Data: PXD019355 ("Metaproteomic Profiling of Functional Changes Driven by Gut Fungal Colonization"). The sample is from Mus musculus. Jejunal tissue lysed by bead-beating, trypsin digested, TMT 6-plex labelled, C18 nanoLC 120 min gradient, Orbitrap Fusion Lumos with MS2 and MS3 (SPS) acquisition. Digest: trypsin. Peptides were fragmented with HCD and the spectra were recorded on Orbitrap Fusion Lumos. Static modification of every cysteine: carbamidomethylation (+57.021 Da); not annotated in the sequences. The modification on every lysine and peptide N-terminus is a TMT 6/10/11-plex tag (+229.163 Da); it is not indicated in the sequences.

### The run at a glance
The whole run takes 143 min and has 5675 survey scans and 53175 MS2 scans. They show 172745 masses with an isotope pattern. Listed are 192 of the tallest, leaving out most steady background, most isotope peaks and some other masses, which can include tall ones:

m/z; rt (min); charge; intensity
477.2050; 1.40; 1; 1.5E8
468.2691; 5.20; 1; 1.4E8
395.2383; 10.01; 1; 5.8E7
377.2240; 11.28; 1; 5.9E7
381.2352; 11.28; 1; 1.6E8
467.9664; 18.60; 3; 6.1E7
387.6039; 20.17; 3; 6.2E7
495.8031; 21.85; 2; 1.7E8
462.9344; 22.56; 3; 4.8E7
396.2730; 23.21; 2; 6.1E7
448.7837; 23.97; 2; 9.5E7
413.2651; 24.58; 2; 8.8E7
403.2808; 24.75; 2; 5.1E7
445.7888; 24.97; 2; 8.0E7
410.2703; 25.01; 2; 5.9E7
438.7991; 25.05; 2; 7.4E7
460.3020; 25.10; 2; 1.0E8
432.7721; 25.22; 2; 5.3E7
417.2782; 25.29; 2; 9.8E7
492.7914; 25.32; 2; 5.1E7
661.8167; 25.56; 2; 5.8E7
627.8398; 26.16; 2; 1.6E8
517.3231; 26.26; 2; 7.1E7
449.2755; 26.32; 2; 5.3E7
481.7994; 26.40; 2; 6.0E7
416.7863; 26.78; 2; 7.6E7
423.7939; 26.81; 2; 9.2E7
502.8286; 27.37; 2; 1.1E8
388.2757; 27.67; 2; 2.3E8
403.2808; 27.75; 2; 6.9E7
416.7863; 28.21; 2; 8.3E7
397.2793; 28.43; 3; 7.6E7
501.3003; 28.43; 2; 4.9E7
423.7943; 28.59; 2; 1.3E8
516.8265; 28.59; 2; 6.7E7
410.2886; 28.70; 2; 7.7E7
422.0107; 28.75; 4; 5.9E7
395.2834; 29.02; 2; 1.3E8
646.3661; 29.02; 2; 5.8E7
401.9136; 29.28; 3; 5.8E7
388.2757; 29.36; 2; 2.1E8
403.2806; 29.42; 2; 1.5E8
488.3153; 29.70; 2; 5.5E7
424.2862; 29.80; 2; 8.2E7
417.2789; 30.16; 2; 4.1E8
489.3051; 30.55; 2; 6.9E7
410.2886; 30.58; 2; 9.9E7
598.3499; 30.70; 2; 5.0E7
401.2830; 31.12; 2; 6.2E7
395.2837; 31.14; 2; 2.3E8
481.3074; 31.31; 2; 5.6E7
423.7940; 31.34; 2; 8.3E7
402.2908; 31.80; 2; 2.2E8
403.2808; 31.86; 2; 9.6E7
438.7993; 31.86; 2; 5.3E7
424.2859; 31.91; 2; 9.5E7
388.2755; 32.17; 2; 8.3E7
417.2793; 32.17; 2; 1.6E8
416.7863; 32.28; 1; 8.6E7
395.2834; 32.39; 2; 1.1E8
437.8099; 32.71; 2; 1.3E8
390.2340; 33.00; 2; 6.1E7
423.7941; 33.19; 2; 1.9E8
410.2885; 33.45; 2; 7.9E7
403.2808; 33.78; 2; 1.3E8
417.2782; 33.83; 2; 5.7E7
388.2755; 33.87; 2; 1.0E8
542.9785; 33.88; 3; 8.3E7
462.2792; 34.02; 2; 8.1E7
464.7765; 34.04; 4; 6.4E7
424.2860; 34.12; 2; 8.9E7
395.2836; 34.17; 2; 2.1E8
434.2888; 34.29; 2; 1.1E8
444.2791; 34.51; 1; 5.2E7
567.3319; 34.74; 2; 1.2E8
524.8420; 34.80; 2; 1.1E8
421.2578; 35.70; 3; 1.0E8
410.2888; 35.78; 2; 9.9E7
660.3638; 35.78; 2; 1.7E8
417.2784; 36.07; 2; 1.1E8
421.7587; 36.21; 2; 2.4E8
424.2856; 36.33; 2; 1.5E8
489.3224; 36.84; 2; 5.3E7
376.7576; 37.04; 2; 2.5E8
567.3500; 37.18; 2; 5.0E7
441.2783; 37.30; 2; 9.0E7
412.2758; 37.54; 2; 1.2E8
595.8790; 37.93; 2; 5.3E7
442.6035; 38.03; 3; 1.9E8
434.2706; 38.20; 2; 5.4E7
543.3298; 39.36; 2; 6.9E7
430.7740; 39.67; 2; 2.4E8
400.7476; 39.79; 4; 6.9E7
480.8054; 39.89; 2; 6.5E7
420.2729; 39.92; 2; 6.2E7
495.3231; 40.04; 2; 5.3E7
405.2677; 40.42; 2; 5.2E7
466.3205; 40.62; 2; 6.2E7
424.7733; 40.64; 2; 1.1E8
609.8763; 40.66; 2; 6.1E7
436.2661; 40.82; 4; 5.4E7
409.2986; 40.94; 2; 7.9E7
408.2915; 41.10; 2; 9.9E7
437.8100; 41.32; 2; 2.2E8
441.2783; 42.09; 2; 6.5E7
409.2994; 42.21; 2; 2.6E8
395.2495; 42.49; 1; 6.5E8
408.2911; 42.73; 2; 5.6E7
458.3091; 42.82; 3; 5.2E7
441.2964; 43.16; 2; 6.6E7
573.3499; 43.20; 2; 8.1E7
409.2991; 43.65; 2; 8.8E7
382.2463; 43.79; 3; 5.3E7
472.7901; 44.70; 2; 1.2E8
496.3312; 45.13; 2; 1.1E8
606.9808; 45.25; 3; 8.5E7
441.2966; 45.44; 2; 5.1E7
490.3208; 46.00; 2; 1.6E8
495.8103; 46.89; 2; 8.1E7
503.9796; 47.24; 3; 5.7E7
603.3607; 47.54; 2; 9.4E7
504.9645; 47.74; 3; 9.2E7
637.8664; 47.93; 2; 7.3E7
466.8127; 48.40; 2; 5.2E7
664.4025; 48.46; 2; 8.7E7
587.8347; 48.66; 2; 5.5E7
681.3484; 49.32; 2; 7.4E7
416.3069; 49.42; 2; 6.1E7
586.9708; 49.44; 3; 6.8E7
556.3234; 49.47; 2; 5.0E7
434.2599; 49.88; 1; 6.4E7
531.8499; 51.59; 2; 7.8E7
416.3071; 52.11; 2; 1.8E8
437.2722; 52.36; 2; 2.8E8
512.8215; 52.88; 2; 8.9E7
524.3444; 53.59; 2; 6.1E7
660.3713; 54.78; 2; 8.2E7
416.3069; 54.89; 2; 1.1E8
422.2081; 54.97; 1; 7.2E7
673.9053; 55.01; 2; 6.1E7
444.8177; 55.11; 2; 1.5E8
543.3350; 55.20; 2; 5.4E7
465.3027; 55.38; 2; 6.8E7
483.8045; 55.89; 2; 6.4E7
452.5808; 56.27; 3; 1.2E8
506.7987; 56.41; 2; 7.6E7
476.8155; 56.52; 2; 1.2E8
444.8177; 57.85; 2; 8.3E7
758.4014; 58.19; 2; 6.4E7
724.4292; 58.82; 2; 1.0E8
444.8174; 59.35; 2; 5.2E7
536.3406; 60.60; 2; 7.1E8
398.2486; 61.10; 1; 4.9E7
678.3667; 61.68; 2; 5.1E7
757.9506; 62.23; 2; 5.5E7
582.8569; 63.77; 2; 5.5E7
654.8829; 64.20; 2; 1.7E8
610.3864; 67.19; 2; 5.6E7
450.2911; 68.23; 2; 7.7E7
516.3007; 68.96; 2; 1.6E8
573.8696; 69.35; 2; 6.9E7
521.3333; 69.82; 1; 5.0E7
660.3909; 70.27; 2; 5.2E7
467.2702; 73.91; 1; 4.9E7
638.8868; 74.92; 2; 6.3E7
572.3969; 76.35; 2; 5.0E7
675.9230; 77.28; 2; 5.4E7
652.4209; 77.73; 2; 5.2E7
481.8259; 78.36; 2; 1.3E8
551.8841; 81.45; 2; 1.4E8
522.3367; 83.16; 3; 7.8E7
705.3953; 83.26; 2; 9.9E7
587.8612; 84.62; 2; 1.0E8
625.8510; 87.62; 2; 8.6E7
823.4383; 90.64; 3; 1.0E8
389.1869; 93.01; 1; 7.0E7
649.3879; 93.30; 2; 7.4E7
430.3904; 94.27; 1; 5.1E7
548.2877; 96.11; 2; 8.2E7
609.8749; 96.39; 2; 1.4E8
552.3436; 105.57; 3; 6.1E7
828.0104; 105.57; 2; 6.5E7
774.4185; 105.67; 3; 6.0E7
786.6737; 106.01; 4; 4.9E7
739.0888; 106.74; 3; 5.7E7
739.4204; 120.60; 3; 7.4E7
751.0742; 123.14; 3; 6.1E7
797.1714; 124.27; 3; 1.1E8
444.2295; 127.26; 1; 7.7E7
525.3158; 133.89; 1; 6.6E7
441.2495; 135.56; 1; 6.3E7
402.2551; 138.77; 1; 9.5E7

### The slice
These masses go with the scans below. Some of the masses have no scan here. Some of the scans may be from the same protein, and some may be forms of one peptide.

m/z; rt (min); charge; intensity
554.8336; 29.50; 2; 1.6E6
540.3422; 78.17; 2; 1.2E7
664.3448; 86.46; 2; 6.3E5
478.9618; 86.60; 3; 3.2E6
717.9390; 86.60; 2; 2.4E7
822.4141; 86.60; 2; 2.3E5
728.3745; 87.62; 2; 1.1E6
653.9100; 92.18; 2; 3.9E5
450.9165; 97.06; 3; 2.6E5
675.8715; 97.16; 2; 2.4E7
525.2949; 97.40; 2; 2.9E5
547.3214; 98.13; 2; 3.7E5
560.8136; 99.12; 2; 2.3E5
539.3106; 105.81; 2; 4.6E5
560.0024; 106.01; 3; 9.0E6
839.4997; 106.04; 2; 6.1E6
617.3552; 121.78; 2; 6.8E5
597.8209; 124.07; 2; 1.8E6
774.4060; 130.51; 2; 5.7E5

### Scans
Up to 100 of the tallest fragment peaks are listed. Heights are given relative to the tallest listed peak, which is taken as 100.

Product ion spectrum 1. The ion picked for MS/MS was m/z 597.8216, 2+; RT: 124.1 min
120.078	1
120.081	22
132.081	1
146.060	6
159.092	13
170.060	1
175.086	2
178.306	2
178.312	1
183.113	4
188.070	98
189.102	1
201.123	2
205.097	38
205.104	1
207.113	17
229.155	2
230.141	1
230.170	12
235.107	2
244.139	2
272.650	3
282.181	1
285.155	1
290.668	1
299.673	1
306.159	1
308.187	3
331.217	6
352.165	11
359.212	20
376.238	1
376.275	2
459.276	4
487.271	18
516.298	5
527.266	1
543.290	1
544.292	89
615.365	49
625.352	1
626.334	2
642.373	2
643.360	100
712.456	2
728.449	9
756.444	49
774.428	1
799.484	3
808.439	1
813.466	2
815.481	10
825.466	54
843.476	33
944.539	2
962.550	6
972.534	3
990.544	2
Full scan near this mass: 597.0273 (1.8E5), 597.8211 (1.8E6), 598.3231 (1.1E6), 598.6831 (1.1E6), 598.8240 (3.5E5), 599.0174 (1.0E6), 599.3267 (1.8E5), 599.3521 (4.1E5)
Sequence: EQGVLSFW - 99%
Labelled peaks: 120.08 imm. F, 159.09 imm. W, 183.11 internal LS-H2O, 201.12 internal LS, 205.10 y1, 207.11 internal SF-CO, 230.17 whole tag, 235.11 internal SF, 285.16 internal QGV, 331.22 a1, 352.17 y2, 359.21 b1, 459.28 a2, 487.27 b2, 516.30 a3, 527.27 b3-NH3, 544.29 b3, 615.37 a4, 625.35 b4-H2O, 626.33 b4-NH3, 643.36 b4, 728.45 a5, 756.44 b5, 815.48 a6, 825.47 b6-H2O, 843.48 b6, 962.55 a7, 972.53 b7-H2O, 990.54 b7

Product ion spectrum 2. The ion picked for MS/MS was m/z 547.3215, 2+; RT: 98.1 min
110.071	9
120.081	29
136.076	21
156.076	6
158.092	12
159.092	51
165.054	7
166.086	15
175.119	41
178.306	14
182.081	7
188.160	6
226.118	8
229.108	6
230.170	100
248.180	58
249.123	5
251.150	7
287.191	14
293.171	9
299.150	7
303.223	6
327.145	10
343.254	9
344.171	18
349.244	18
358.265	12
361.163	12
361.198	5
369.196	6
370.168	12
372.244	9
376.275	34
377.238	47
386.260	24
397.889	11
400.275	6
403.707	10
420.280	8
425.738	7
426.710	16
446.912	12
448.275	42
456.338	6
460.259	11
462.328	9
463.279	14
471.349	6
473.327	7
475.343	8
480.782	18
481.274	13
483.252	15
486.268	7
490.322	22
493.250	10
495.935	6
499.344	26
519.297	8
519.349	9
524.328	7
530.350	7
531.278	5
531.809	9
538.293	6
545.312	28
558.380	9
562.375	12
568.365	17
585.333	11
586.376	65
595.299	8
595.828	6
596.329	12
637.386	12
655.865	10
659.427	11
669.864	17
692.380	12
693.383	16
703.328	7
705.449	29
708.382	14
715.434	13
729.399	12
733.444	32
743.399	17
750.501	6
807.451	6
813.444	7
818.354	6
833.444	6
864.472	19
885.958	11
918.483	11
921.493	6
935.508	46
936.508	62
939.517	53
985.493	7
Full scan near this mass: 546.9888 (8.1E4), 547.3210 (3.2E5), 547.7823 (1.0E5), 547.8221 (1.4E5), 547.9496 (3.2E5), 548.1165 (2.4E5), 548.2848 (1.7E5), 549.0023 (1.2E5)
Sequence: GVLSFWR - 99%
Labelled peaks: 120.08 imm. F, 158.09 y1-NH3, 159.09 imm. W, 175.12 y1, 230.17 whole tag, 287.19 b1, 344.17 y2-NH3, 358.27 a2, 361.20 y2, 386.26 b2, 471.35 a3, 499.34 b3, 558.38 a4, 568.37 b4-H2O, 586.38 b4, 595.30 y4, 705.45 a5, 708.38 y5, 715.43 b5-H2O, 733.44 b5, 807.45 y6

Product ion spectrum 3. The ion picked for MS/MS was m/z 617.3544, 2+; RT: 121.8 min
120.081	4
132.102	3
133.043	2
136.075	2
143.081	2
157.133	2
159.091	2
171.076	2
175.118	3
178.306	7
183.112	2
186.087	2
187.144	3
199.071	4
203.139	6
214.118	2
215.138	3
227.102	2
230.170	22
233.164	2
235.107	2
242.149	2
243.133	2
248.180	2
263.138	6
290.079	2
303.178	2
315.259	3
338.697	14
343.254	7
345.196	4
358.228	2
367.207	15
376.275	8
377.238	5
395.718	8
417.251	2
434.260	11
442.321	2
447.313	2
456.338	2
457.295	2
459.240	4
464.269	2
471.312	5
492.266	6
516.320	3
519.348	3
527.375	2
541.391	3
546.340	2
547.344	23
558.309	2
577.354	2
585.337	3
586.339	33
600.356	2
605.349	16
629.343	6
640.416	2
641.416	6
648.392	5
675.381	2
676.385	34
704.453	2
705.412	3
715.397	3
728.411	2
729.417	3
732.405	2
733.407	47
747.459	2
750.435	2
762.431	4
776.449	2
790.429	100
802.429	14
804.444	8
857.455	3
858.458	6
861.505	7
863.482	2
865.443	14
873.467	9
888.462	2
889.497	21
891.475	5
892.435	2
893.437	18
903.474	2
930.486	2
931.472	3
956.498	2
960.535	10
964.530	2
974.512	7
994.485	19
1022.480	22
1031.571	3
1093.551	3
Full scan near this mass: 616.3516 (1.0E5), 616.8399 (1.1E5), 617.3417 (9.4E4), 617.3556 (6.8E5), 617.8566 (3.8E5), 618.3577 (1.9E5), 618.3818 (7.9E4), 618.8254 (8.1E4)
Sequence: DFLAGGVAAAI - 99%
Labelled peaks: 120.08 imm. F, 132.10 y1, 186.09 internal AGG, 203.14 y2, 214.12 internal GGV, 230.17 whole tag, 242.15 internal LAG, 345.20 b1, 464.27 a2, 492.27 b2, 577.35 a3, 605.35 b3, 648.39 a4, 676.39 b4, 705.41 a5, 715.40 b5-H2O, 733.41 b5, 762.43 a6, 790.43 b6, 861.51 a7, 889.50 b7, 960.54 b8, 1031.57 b9

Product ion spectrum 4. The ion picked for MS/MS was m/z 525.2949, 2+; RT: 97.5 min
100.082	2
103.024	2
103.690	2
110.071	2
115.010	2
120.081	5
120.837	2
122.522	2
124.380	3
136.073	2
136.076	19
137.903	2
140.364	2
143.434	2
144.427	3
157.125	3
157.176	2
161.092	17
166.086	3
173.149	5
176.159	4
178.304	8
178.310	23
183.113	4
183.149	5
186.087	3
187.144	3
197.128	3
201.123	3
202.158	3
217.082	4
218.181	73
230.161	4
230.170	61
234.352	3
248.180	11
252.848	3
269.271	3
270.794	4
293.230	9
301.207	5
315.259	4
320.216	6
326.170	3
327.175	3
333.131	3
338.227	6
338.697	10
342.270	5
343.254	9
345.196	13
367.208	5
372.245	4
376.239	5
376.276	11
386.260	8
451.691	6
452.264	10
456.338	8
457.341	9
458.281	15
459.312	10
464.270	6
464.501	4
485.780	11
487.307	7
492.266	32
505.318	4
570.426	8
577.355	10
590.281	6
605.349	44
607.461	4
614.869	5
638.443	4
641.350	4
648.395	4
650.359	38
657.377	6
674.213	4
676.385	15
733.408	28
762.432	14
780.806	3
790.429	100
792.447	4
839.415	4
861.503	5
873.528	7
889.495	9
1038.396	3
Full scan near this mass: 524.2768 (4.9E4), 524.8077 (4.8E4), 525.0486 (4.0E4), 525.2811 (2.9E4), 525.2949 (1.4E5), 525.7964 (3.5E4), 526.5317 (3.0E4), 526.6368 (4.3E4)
Against scan 3, this peptide measures about 184.12 Da lighter. The peaks in common include that scan's b1, b2, b3, b4, b5, b6 and b7.
Sequence: DFLAGGVAA - 99%
Labelled peaks: 120.08 imm. F, 161.09 y2, 186.09 internal AGG, 230.17 whole tag, 345.20 b1, 464.27 a2, 492.27 b2, 577.36 a3, 605.35 b3, 648.40 a4, 676.39 b4, 733.41 b5, 762.43 a6, 790.43 b6, 861.50 a7, 889.50 b7

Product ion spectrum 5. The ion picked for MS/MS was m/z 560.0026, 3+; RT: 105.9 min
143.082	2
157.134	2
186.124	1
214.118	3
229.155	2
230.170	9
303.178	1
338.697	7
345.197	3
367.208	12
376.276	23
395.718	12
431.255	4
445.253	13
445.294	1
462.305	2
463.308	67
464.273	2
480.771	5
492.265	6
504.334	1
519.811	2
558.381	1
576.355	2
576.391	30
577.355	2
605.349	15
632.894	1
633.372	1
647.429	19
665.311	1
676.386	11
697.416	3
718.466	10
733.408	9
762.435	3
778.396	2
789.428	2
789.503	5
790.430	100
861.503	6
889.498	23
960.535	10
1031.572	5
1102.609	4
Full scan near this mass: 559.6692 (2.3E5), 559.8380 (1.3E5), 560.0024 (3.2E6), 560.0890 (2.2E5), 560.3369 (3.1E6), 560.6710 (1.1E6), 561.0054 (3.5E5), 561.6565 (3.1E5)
Relative to scan 3, the neutral mass is about 444.29 Da heavier. Shared peaks include scan 3's b2, b3, b4, b5, b6, b7, b8 and b9. Shifted by that mass: scan 3's y1 to 576.39 (y3 here), y2 to 647.43 (y4 here).
Sequence: DFLAGGVAAAISK - 99%
Labelled peaks: 143.08 internal AA, 214.12 internal GGV, 230.17 whole tag, 345.20 b1, 376.28 y1, 445.29 y2-H2O, 463.31 y2, 464.27 a2, 492.27 b2, 558.38 y3-H2O, 576.39 y3, 577.36 a3, 605.35 b3, 647.43 y4, 676.39 b4, 718.47 y5, 733.41 b5, 762.44 a6, 789.50 y6, 790.43 b6, 861.50 a7, 889.50 b7, 960.54 b8, 1031.57 b9, 1102.61 b10

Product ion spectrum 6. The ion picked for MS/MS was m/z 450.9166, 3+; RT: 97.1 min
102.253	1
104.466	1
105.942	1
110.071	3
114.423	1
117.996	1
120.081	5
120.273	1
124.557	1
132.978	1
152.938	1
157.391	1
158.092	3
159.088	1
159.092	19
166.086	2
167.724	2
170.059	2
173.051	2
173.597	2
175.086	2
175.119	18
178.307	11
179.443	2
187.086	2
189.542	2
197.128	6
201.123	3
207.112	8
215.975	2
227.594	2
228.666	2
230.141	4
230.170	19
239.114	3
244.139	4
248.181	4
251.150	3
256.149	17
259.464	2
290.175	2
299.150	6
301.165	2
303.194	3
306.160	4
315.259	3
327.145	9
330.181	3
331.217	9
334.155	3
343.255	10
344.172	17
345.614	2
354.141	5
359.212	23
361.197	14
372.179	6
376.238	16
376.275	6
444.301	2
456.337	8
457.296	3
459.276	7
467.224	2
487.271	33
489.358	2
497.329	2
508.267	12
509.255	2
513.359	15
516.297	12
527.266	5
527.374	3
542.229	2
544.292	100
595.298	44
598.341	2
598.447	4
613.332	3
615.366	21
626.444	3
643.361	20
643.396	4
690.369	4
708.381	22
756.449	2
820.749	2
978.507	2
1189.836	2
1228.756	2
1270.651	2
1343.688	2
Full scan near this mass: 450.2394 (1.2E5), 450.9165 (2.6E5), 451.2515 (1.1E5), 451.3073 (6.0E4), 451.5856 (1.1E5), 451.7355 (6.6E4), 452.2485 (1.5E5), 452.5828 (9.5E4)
Compared with scan 1, the neutral mass is about 156.10 Da heavier. Recurring here: that scan's b1, b2, b3, b4 and b5. Shifted by that mass: that scan's y1 to 361.20 (y2 here), y2 to 508.27 (y3 here).
Sequence: EQGVLSFWR - 99%
Labelled peaks: 120.08 imm. F, 158.09 y1-NH3, 159.09 imm. W, 175.12 y1, 201.12 internal LS, 230.17 whole tag, 306.16 internal FW-CO, 331.22 a1, 334.16 internal FW, 344.17 y2-NH3, 359.21 b1, 361.20 y2, 459.28 a2, 487.27 b2, 508.27 y3, 516.30 a3, 527.27 b3-NH3, 544.29 b3, 595.30 y4, 615.37 a4, 643.36 b4, 690.37 y5-H2O, 708.38 y5, 756.45 b5

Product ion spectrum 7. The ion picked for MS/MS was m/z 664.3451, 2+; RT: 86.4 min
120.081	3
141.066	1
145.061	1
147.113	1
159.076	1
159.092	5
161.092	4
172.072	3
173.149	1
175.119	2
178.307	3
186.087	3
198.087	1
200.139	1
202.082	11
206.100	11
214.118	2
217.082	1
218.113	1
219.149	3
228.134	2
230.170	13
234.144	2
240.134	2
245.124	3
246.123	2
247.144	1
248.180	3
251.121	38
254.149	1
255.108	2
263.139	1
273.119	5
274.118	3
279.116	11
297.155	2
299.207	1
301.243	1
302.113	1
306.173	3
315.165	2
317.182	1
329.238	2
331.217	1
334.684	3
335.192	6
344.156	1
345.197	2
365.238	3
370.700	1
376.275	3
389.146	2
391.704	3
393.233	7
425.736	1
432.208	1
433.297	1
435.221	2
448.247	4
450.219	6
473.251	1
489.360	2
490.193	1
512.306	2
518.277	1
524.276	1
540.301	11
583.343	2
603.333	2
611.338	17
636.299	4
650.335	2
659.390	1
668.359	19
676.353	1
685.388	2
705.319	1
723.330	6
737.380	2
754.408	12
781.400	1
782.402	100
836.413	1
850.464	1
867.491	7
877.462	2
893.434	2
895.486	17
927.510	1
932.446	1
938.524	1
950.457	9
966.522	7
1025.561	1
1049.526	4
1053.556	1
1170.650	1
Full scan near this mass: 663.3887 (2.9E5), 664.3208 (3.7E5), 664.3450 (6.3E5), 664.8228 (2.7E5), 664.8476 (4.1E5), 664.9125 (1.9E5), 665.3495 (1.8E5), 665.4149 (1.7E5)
Sequence: YFAGNLASGGAA - 99%
Labelled peaks: 120.08 imm. F, 141.07 internal AS-H2O, 145.06 internal SG, 159.08 internal AS, 161.09 y2, 172.07 internal GN, 186.09 internal GGA, 200.14 internal NL-CO, 202.08 internal SGG, 218.11 y3, 228.13 internal NL, 230.17 whole tag, 273.12 internal ASGG, 344.16 y5-H2O, 365.24 a1, 393.23 b1, 512.31 a2, 540.30 b2, 583.34 a3, 611.34 b3, 668.36 b4, 754.41 a5, 782.40 b5, 867.49 a6, 895.49 b6, 938.52 a7, 966.52 b7, 1025.56 a8, 1053.56 b8

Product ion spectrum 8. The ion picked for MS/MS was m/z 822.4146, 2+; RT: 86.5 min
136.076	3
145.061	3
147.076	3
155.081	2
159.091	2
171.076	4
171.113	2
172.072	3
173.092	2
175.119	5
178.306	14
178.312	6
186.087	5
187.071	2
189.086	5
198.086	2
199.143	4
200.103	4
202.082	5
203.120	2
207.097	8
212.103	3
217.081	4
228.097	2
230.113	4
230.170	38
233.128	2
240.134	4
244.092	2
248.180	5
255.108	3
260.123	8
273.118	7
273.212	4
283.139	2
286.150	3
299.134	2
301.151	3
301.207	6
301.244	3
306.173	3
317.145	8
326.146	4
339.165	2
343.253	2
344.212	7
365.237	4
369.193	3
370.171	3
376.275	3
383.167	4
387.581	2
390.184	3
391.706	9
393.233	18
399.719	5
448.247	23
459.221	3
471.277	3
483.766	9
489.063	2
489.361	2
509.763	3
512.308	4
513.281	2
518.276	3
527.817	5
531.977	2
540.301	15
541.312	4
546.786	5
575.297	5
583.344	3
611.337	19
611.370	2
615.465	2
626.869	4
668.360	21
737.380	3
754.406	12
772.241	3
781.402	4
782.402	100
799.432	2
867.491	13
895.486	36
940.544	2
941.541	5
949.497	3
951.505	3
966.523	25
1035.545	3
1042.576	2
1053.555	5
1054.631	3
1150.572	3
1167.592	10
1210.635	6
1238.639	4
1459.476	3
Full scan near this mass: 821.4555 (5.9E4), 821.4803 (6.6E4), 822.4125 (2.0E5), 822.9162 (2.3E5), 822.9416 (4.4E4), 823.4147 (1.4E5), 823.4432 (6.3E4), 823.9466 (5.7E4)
Compared with scan 7, this peptide measures about 316.14 Da heavier. Shared peaks include scan 7's b1, b2, b3, b4, b5, b6, b7 and b8.
Sequence: YFAGNLASGGAAGATS - 99%
Labelled peaks: 136.08 imm. Y, 145.06 internal SG, 155.08 internal AT-H2O, 172.07 internal GN, 173.09 internal AT, 186.09 internal GGA, 189.09 y2-H2O, 200.10 internal GAA, 202.08 internal SGG, 207.10 y2, 212.10 internal GAT-H2O, 230.11 internal GAT, 230.17 whole tag, 260.12 y3-H2O, 273.12 internal ASGG, 301.15 internal AGAT, 317.15 y4-H2O, 365.24 a1, 393.23 b1, 459.22 y6-H2O, 512.31 a2, 540.30 b2, 583.34 a3, 611.34 b3, 668.36 b4, 754.41 a5, 782.40 b5, 867.49 a6, 895.49 b6, 949.50 b7-NH3, 966.52 b7, 1035.55 b8-H2O, 1053.56 b8, 1150.57 b10-NH3, 1167.59 b10, 1210.64 a11, 1238.64 b11

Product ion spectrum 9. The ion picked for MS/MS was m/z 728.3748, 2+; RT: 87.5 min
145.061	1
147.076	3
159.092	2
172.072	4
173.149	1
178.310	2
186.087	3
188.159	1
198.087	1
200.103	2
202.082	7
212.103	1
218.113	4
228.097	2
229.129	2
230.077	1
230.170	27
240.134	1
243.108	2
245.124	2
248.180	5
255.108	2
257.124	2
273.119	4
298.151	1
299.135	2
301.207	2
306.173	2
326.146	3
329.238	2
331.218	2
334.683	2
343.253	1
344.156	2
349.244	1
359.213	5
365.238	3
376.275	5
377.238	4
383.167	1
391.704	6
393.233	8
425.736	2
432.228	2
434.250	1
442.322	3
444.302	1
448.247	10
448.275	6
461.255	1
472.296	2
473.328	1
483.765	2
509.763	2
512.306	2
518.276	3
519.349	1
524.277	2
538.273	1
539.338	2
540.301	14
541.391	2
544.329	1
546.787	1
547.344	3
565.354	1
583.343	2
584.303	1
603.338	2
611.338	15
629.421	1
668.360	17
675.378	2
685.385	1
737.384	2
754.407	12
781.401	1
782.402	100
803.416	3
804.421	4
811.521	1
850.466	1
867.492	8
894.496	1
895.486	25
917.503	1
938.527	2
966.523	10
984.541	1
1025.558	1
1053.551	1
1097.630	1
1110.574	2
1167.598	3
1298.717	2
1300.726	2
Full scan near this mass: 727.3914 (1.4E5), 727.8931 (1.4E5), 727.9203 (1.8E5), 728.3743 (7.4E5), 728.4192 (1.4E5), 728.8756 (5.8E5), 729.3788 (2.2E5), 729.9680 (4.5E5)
Against scan 7, this peptide measures about 128.06 Da heavier. The peaks in common include scan 7's b1, b2, b3, b4, b5, b6, b7 and b8.
Sequence: YFAGNLASGGAAGA - 99%
Labelled peaks: 145.06 internal SG, 147.08 y2, 172.07 internal GN, 186.09 internal GGA, 200.10 y3-H2O, 202.08 internal SGG, 218.11 y3, 230.17 whole tag, 243.11 internal AGN, 257.12 internal GGAA, 273.12 internal ASGG, 365.24 a1, 393.23 b1, 512.31 a2, 540.30 b2, 583.34 a3, 611.34 b3, 668.36 b4, 754.41 a5, 782.40 b5, 867.49 a6, 895.49 b6, 938.53 a7, 966.52 b7, 1025.56 a8, 1053.55 b8, 1110.57 b9, 1167.60 b10

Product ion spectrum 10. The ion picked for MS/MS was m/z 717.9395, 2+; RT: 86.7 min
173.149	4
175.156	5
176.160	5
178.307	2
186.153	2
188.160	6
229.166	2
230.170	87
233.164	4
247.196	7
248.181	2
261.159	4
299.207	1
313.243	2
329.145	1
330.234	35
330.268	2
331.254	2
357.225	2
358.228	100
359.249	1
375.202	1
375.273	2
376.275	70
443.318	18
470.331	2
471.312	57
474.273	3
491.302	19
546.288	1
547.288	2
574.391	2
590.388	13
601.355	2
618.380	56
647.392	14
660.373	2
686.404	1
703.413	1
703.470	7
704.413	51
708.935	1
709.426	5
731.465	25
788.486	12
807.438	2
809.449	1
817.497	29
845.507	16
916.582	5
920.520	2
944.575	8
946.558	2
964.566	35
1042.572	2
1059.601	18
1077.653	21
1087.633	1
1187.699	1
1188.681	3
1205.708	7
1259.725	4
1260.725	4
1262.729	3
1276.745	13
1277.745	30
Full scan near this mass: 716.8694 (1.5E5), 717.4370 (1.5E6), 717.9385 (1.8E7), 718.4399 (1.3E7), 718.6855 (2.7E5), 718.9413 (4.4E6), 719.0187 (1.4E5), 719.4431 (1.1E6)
Sequence: QIFLGGVDK - 99%
Labelled peaks: 230.17 whole tag, 233.16 internal IF-CO, 261.16 internal IF, 329.15 internal GGVD, 330.23 a1, 358.23 b1, 359.25 y1-NH3, 375.20 internal FLGG, 376.28 y1, 443.32 a2, 471.31 b2, 474.27 y2-NH3, 491.30 y2, 590.39 a3, 601.36 b3-NH3, 618.38 b3, 647.39 y4, 686.40 y5-H2O, 703.47 a4, 704.41 y5, 708.94 precursor-H2O++, 709.43 precursor-NH3++, 731.47 b4, 788.49 b5, 817.50 y6, 845.51 b6, 916.58 a7, 944.58 b7, 946.56 y7-H2O, 964.57 y7, 1042.57 b8-NH3, 1059.60 b8, 1077.65 y8

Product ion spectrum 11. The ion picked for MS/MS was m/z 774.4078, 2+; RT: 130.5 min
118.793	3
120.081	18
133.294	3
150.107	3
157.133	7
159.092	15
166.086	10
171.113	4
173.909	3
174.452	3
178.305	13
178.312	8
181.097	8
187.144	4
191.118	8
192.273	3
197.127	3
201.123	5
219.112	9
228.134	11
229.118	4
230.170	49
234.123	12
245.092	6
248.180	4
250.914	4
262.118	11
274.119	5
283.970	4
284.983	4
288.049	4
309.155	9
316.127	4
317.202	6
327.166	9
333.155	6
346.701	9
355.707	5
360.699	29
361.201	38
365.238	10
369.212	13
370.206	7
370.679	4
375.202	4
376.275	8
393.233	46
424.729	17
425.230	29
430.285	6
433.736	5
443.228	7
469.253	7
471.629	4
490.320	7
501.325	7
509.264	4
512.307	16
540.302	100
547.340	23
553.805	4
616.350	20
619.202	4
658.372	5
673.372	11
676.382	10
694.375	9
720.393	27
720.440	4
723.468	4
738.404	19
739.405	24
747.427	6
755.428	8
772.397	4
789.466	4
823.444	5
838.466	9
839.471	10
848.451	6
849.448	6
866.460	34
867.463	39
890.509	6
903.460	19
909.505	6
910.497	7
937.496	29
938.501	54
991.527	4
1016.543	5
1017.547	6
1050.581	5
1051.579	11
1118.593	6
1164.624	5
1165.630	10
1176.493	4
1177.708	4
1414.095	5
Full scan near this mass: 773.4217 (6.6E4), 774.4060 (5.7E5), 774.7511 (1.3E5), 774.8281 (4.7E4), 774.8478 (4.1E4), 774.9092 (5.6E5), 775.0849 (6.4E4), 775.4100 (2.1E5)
Sequence: YFPTQALNFAF - 99%
Labelled peaks: 120.08 imm. F, 166.09 y1, 219.11 y2-H2O, 230.17 whole tag, 309.16 internal PTQ-H2O, 327.17 internal PTQ, 333.16 internal NFA, 365.24 a1, 375.20 internal LNF, 393.23 b1, 512.31 a2, 540.30 b2, 720.39 b4-H2O, 738.40 b4, 838.47 a5, 839.47 a5 isotope, 848.45 b5-H2O, 866.46 b5, 909.51 a6, 937.50 b6, 1050.58 b7, 1164.62 b8

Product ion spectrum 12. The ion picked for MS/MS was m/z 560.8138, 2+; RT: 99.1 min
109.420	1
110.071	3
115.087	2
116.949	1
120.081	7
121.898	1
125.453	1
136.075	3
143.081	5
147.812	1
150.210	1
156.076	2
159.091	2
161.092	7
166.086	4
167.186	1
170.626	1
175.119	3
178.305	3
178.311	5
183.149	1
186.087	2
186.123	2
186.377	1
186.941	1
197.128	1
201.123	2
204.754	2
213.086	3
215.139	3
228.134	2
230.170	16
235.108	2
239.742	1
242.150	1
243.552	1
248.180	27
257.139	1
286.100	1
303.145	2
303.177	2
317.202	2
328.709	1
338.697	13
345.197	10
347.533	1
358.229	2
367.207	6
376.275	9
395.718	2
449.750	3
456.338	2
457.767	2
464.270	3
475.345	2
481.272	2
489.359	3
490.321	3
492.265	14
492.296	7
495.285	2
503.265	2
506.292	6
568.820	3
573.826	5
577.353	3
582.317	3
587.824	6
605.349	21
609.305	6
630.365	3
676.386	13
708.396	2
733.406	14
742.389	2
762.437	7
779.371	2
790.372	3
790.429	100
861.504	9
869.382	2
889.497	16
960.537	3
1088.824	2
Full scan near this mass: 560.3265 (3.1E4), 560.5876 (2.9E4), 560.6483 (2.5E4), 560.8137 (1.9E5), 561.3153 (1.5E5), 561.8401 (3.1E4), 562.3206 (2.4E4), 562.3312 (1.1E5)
Against scan 4, this peptide measures about 71.04 Da heavier. Shared peaks include that scan's b1, b2, b3, b4, b5, b6, b7 and y2.
Sequence: DFLAGGVAAA - 99%
Labelled peaks: 120.08 imm. F, 143.08 y2-H2O, 161.09 y2, 186.09 internal AGG, 228.13 internal GVA, 230.17 whole tag, 242.15 internal LAG, 317.20 a1, 345.20 b1, 464.27 a2, 492.27 b2, 577.35 a3, 605.35 b3, 676.39 b4, 733.41 b5, 762.44 a6, 790.43 b6, 861.50 a7, 889.50 b7, 960.54 b8

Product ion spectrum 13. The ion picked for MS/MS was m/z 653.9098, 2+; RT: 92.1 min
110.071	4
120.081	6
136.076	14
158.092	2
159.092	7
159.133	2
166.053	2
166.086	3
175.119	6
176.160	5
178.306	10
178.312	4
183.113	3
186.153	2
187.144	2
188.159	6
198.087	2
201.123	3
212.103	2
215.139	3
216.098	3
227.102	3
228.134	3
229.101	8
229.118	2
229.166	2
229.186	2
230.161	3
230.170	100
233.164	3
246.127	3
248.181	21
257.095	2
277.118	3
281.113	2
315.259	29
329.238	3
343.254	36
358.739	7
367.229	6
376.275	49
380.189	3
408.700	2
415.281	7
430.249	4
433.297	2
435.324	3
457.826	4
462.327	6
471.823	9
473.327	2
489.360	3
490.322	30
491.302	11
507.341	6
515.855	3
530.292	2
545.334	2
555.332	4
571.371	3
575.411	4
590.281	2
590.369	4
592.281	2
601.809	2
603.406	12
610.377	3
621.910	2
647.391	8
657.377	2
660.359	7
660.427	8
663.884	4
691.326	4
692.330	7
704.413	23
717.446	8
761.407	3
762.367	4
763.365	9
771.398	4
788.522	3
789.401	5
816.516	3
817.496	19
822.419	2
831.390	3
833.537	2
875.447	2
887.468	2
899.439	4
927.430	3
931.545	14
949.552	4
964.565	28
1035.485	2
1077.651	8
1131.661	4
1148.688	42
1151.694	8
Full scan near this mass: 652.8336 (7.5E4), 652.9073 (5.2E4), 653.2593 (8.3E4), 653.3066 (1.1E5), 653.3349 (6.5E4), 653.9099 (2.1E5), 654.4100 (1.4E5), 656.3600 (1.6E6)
Compared with scan 10, the neutral mass is about 128.06 Da lighter. Shared peaks include that scan's y1, y2, y4, y5, y6 and y7. Shifted by that mass: scan 10's b2 to 343.25 (b1 here), b3 to 490.32 (b2 here), b4 to 603.41 (b3 here), b5 to 660.43 (b4 here), b6 to 717.45 (b5 here).
Sequence: IFLGGVDK - 99%
Labelled peaks: 120.08 imm. F, 228.13 internal LGG, 230.17 whole tag, 315.26 a1, 343.25 b1, 376.28 y1, 462.33 a2, 490.32 b2, 491.30 y2, 575.41 a3, 590.37 y3, 603.41 b3, 647.39 y4, 660.43 b4, 704.41 y5, 717.45 b5, 788.52 a6, 816.52 b6, 817.50 y6, 931.55 b7, 964.57 y7

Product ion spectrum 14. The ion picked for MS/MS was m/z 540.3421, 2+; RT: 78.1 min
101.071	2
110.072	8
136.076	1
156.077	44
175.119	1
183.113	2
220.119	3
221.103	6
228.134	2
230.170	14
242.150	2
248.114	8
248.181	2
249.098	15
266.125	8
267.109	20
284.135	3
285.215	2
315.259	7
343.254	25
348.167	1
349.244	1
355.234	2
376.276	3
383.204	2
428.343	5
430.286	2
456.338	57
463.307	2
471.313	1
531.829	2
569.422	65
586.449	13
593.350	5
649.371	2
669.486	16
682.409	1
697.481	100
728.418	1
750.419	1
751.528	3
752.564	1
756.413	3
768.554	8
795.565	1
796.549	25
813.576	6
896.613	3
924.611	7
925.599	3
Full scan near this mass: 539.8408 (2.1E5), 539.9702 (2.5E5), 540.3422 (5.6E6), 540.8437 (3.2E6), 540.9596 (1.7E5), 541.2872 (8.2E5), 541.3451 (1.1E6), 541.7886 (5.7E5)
Sequence: LLLQVQH - 99%
Labelled peaks: 101.07 imm. Q, 110.07 imm. H, 156.08 y1, 228.13 internal QV, 230.17 whole tag, 242.15 internal LQ, 266.13 y2-H2O, 267.11 y2-NH3, 284.14 y2, 315.26 a1, 343.25 b1, 355.23 internal LLQ, 383.20 y3, 428.34 a2, 456.34 b2, 531.83 precursor-NH3++, 569.42 b3, 669.49 a4, 697.48 b4, 768.55 a5, 796.55 b5, 896.61 a6, 924.61 b6

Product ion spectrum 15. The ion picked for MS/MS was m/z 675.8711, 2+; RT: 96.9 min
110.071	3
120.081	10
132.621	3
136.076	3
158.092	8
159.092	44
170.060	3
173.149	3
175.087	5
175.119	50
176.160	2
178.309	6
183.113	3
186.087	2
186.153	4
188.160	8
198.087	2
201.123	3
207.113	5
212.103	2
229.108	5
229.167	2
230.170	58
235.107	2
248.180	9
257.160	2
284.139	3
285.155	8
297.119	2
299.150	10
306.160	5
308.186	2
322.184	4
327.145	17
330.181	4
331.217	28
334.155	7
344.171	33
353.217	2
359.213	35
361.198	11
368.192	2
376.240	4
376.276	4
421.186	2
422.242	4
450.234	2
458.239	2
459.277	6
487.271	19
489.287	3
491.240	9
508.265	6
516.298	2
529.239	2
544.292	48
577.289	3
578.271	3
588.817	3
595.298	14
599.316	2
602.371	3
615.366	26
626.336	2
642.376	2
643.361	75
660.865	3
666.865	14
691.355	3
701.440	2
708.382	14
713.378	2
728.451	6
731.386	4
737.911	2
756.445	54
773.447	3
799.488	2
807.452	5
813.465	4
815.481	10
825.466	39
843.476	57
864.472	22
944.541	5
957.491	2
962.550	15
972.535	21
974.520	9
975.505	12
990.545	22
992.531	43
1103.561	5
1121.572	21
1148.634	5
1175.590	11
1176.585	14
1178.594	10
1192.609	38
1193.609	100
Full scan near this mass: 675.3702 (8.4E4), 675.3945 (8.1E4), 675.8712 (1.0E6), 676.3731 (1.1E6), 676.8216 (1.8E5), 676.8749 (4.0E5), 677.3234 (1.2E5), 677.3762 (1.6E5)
The same neutral mass as scan 6, in a different charge state and at about the same time. Recurring here: scan 6's b3, b4, b5, y1, y2, y3, y4 and y5.
Sequence: EQGVLSFWR - 99%
Labelled peaks: 120.08 imm. F, 158.09 y1-NH3, 159.09 imm. W, 175.12 y1, 183.11 internal LS-H2O, 186.09 internal QG, 201.12 internal LS, 207.11 internal SF-CO, 230.17 whole tag, 235.11 internal SF, 285.16 internal QGV, 306.16 internal FW-CO, 331.22 a1, 334.16 internal FW, 344.17 y2-NH3, 359.21 b1, 361.20 y2, 421.19 internal SFW, 459.28 a2, 487.27 b2, 491.24 y3-NH3, 508.27 y3, 516.30 a3, 544.29 b3, 577.29 y4-H2O, 578.27 y4-NH3, 595.30 y4, 615.37 a4, 626.34 b4-NH3, 643.36 b4, 666.87 precursor-H2O++, 691.36 y5-NH3, 708.38 y5, 728.45 a5, 756.45 b5, 807.45 y6, 815.48 a6, 825.47 b6-H2O, 843.48 b6, 864.47 y7, 962.55 a7, 972.54 b7-H2O, 974.52 y8-H2O, 975.51 y8-NH3, 990.55 b7, 992.53 y8

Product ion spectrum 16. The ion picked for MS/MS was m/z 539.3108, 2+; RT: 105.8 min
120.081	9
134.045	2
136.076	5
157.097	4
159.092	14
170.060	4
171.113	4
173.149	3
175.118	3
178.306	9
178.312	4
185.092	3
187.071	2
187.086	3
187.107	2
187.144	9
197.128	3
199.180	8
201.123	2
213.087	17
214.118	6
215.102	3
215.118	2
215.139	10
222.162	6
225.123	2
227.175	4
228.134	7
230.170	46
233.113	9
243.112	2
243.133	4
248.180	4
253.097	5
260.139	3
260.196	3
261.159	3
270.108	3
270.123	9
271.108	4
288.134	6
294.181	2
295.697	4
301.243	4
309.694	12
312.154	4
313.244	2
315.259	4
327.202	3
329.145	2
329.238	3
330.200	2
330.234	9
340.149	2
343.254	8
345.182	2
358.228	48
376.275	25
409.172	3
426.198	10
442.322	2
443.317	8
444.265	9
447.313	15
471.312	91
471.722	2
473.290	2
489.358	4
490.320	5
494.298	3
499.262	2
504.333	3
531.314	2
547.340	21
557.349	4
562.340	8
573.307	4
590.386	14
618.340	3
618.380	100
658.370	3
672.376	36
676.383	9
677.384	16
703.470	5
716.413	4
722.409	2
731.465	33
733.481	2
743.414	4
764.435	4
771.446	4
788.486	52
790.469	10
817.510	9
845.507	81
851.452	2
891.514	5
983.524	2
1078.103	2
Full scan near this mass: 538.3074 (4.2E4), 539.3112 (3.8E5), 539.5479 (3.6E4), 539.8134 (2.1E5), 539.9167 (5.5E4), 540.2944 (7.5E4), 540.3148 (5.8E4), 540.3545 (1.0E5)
Compared with scan 10, the neutral mass is about 357.26 Da lighter. The peaks in common include that scan's b1, b2, b3, b4, b5 and b6. Moved by the same mass: that scan's y2 to 134.05 (y1 here).
Sequence: QIFLGGVD - 99%
Labelled peaks: 120.08 imm. F, 134.05 y1, 157.10 internal GV, 171.11 internal LG, 214.12 internal GGV, 215.10 y2-H2O, 228.13 internal LGG, 230.17 whole tag, 233.11 y2, 261.16 internal IF, 327.20 internal LGGV, 329.15 y4-H2O, 330.23 a1, 358.23 b1, 443.32 a2, 471.31 b2, 590.39 a3, 618.38 b3, 703.47 a4, 731.47 b4, 788.49 b5, 817.51 a6, 845.51 b6

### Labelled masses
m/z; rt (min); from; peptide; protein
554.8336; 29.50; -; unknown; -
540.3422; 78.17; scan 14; LLLQVQH; Slc25a5 (or a close relative)
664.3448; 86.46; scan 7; YFAGNLASGGAA; Slc25a5 (or a close relative)
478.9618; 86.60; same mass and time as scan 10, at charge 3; QIFLGGVDK; Slc25a5
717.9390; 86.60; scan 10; QIFLGGVDK; Slc25a5
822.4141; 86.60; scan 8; YFAGNLASGGAAGATS; Slc25a5 (or a close relative)
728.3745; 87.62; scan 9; YFAGNLASGGAAGA; Slc25a5 (or a close relative)
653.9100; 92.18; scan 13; IFLGGVDK; Slc25a5
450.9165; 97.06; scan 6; EQGVLSFWR; Slc25a5
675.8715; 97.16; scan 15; EQGVLSFWR; Slc25a5
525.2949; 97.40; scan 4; DFLAGGVAA; Slc25a5
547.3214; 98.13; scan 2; GVLSFWR; Slc25a5
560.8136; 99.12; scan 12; DFLAGGVAAA; Slc25a5
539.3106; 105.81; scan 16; QIFLGGVD; Slc25a5 (or a close relative)
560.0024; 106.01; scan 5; DFLAGGVAAAISK; Slc25a5
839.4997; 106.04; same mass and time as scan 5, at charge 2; DFLAGGVAAAISK; Slc25a5
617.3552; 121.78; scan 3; DFLAGGVAAAI; Slc25a5
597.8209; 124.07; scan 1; EQGVLSFW; Slc25a5
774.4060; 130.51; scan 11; YFPTQALNFAF; Slc25a5 (or a close relative)

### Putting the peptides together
- Scans 1, 2, 3, 4, 5, 6, 7, 8, 9, 10, 11, 12, 13, 14, 15 and 16: 15 peptides of ADP/ATP translocase 2 (Slc25a5, P51881). These scans cover residues 11-23, 34-40, 64-72, 81-91, 97-105 and 112-127 of its 298 residues. 6 of the peptides could also come from a close relative.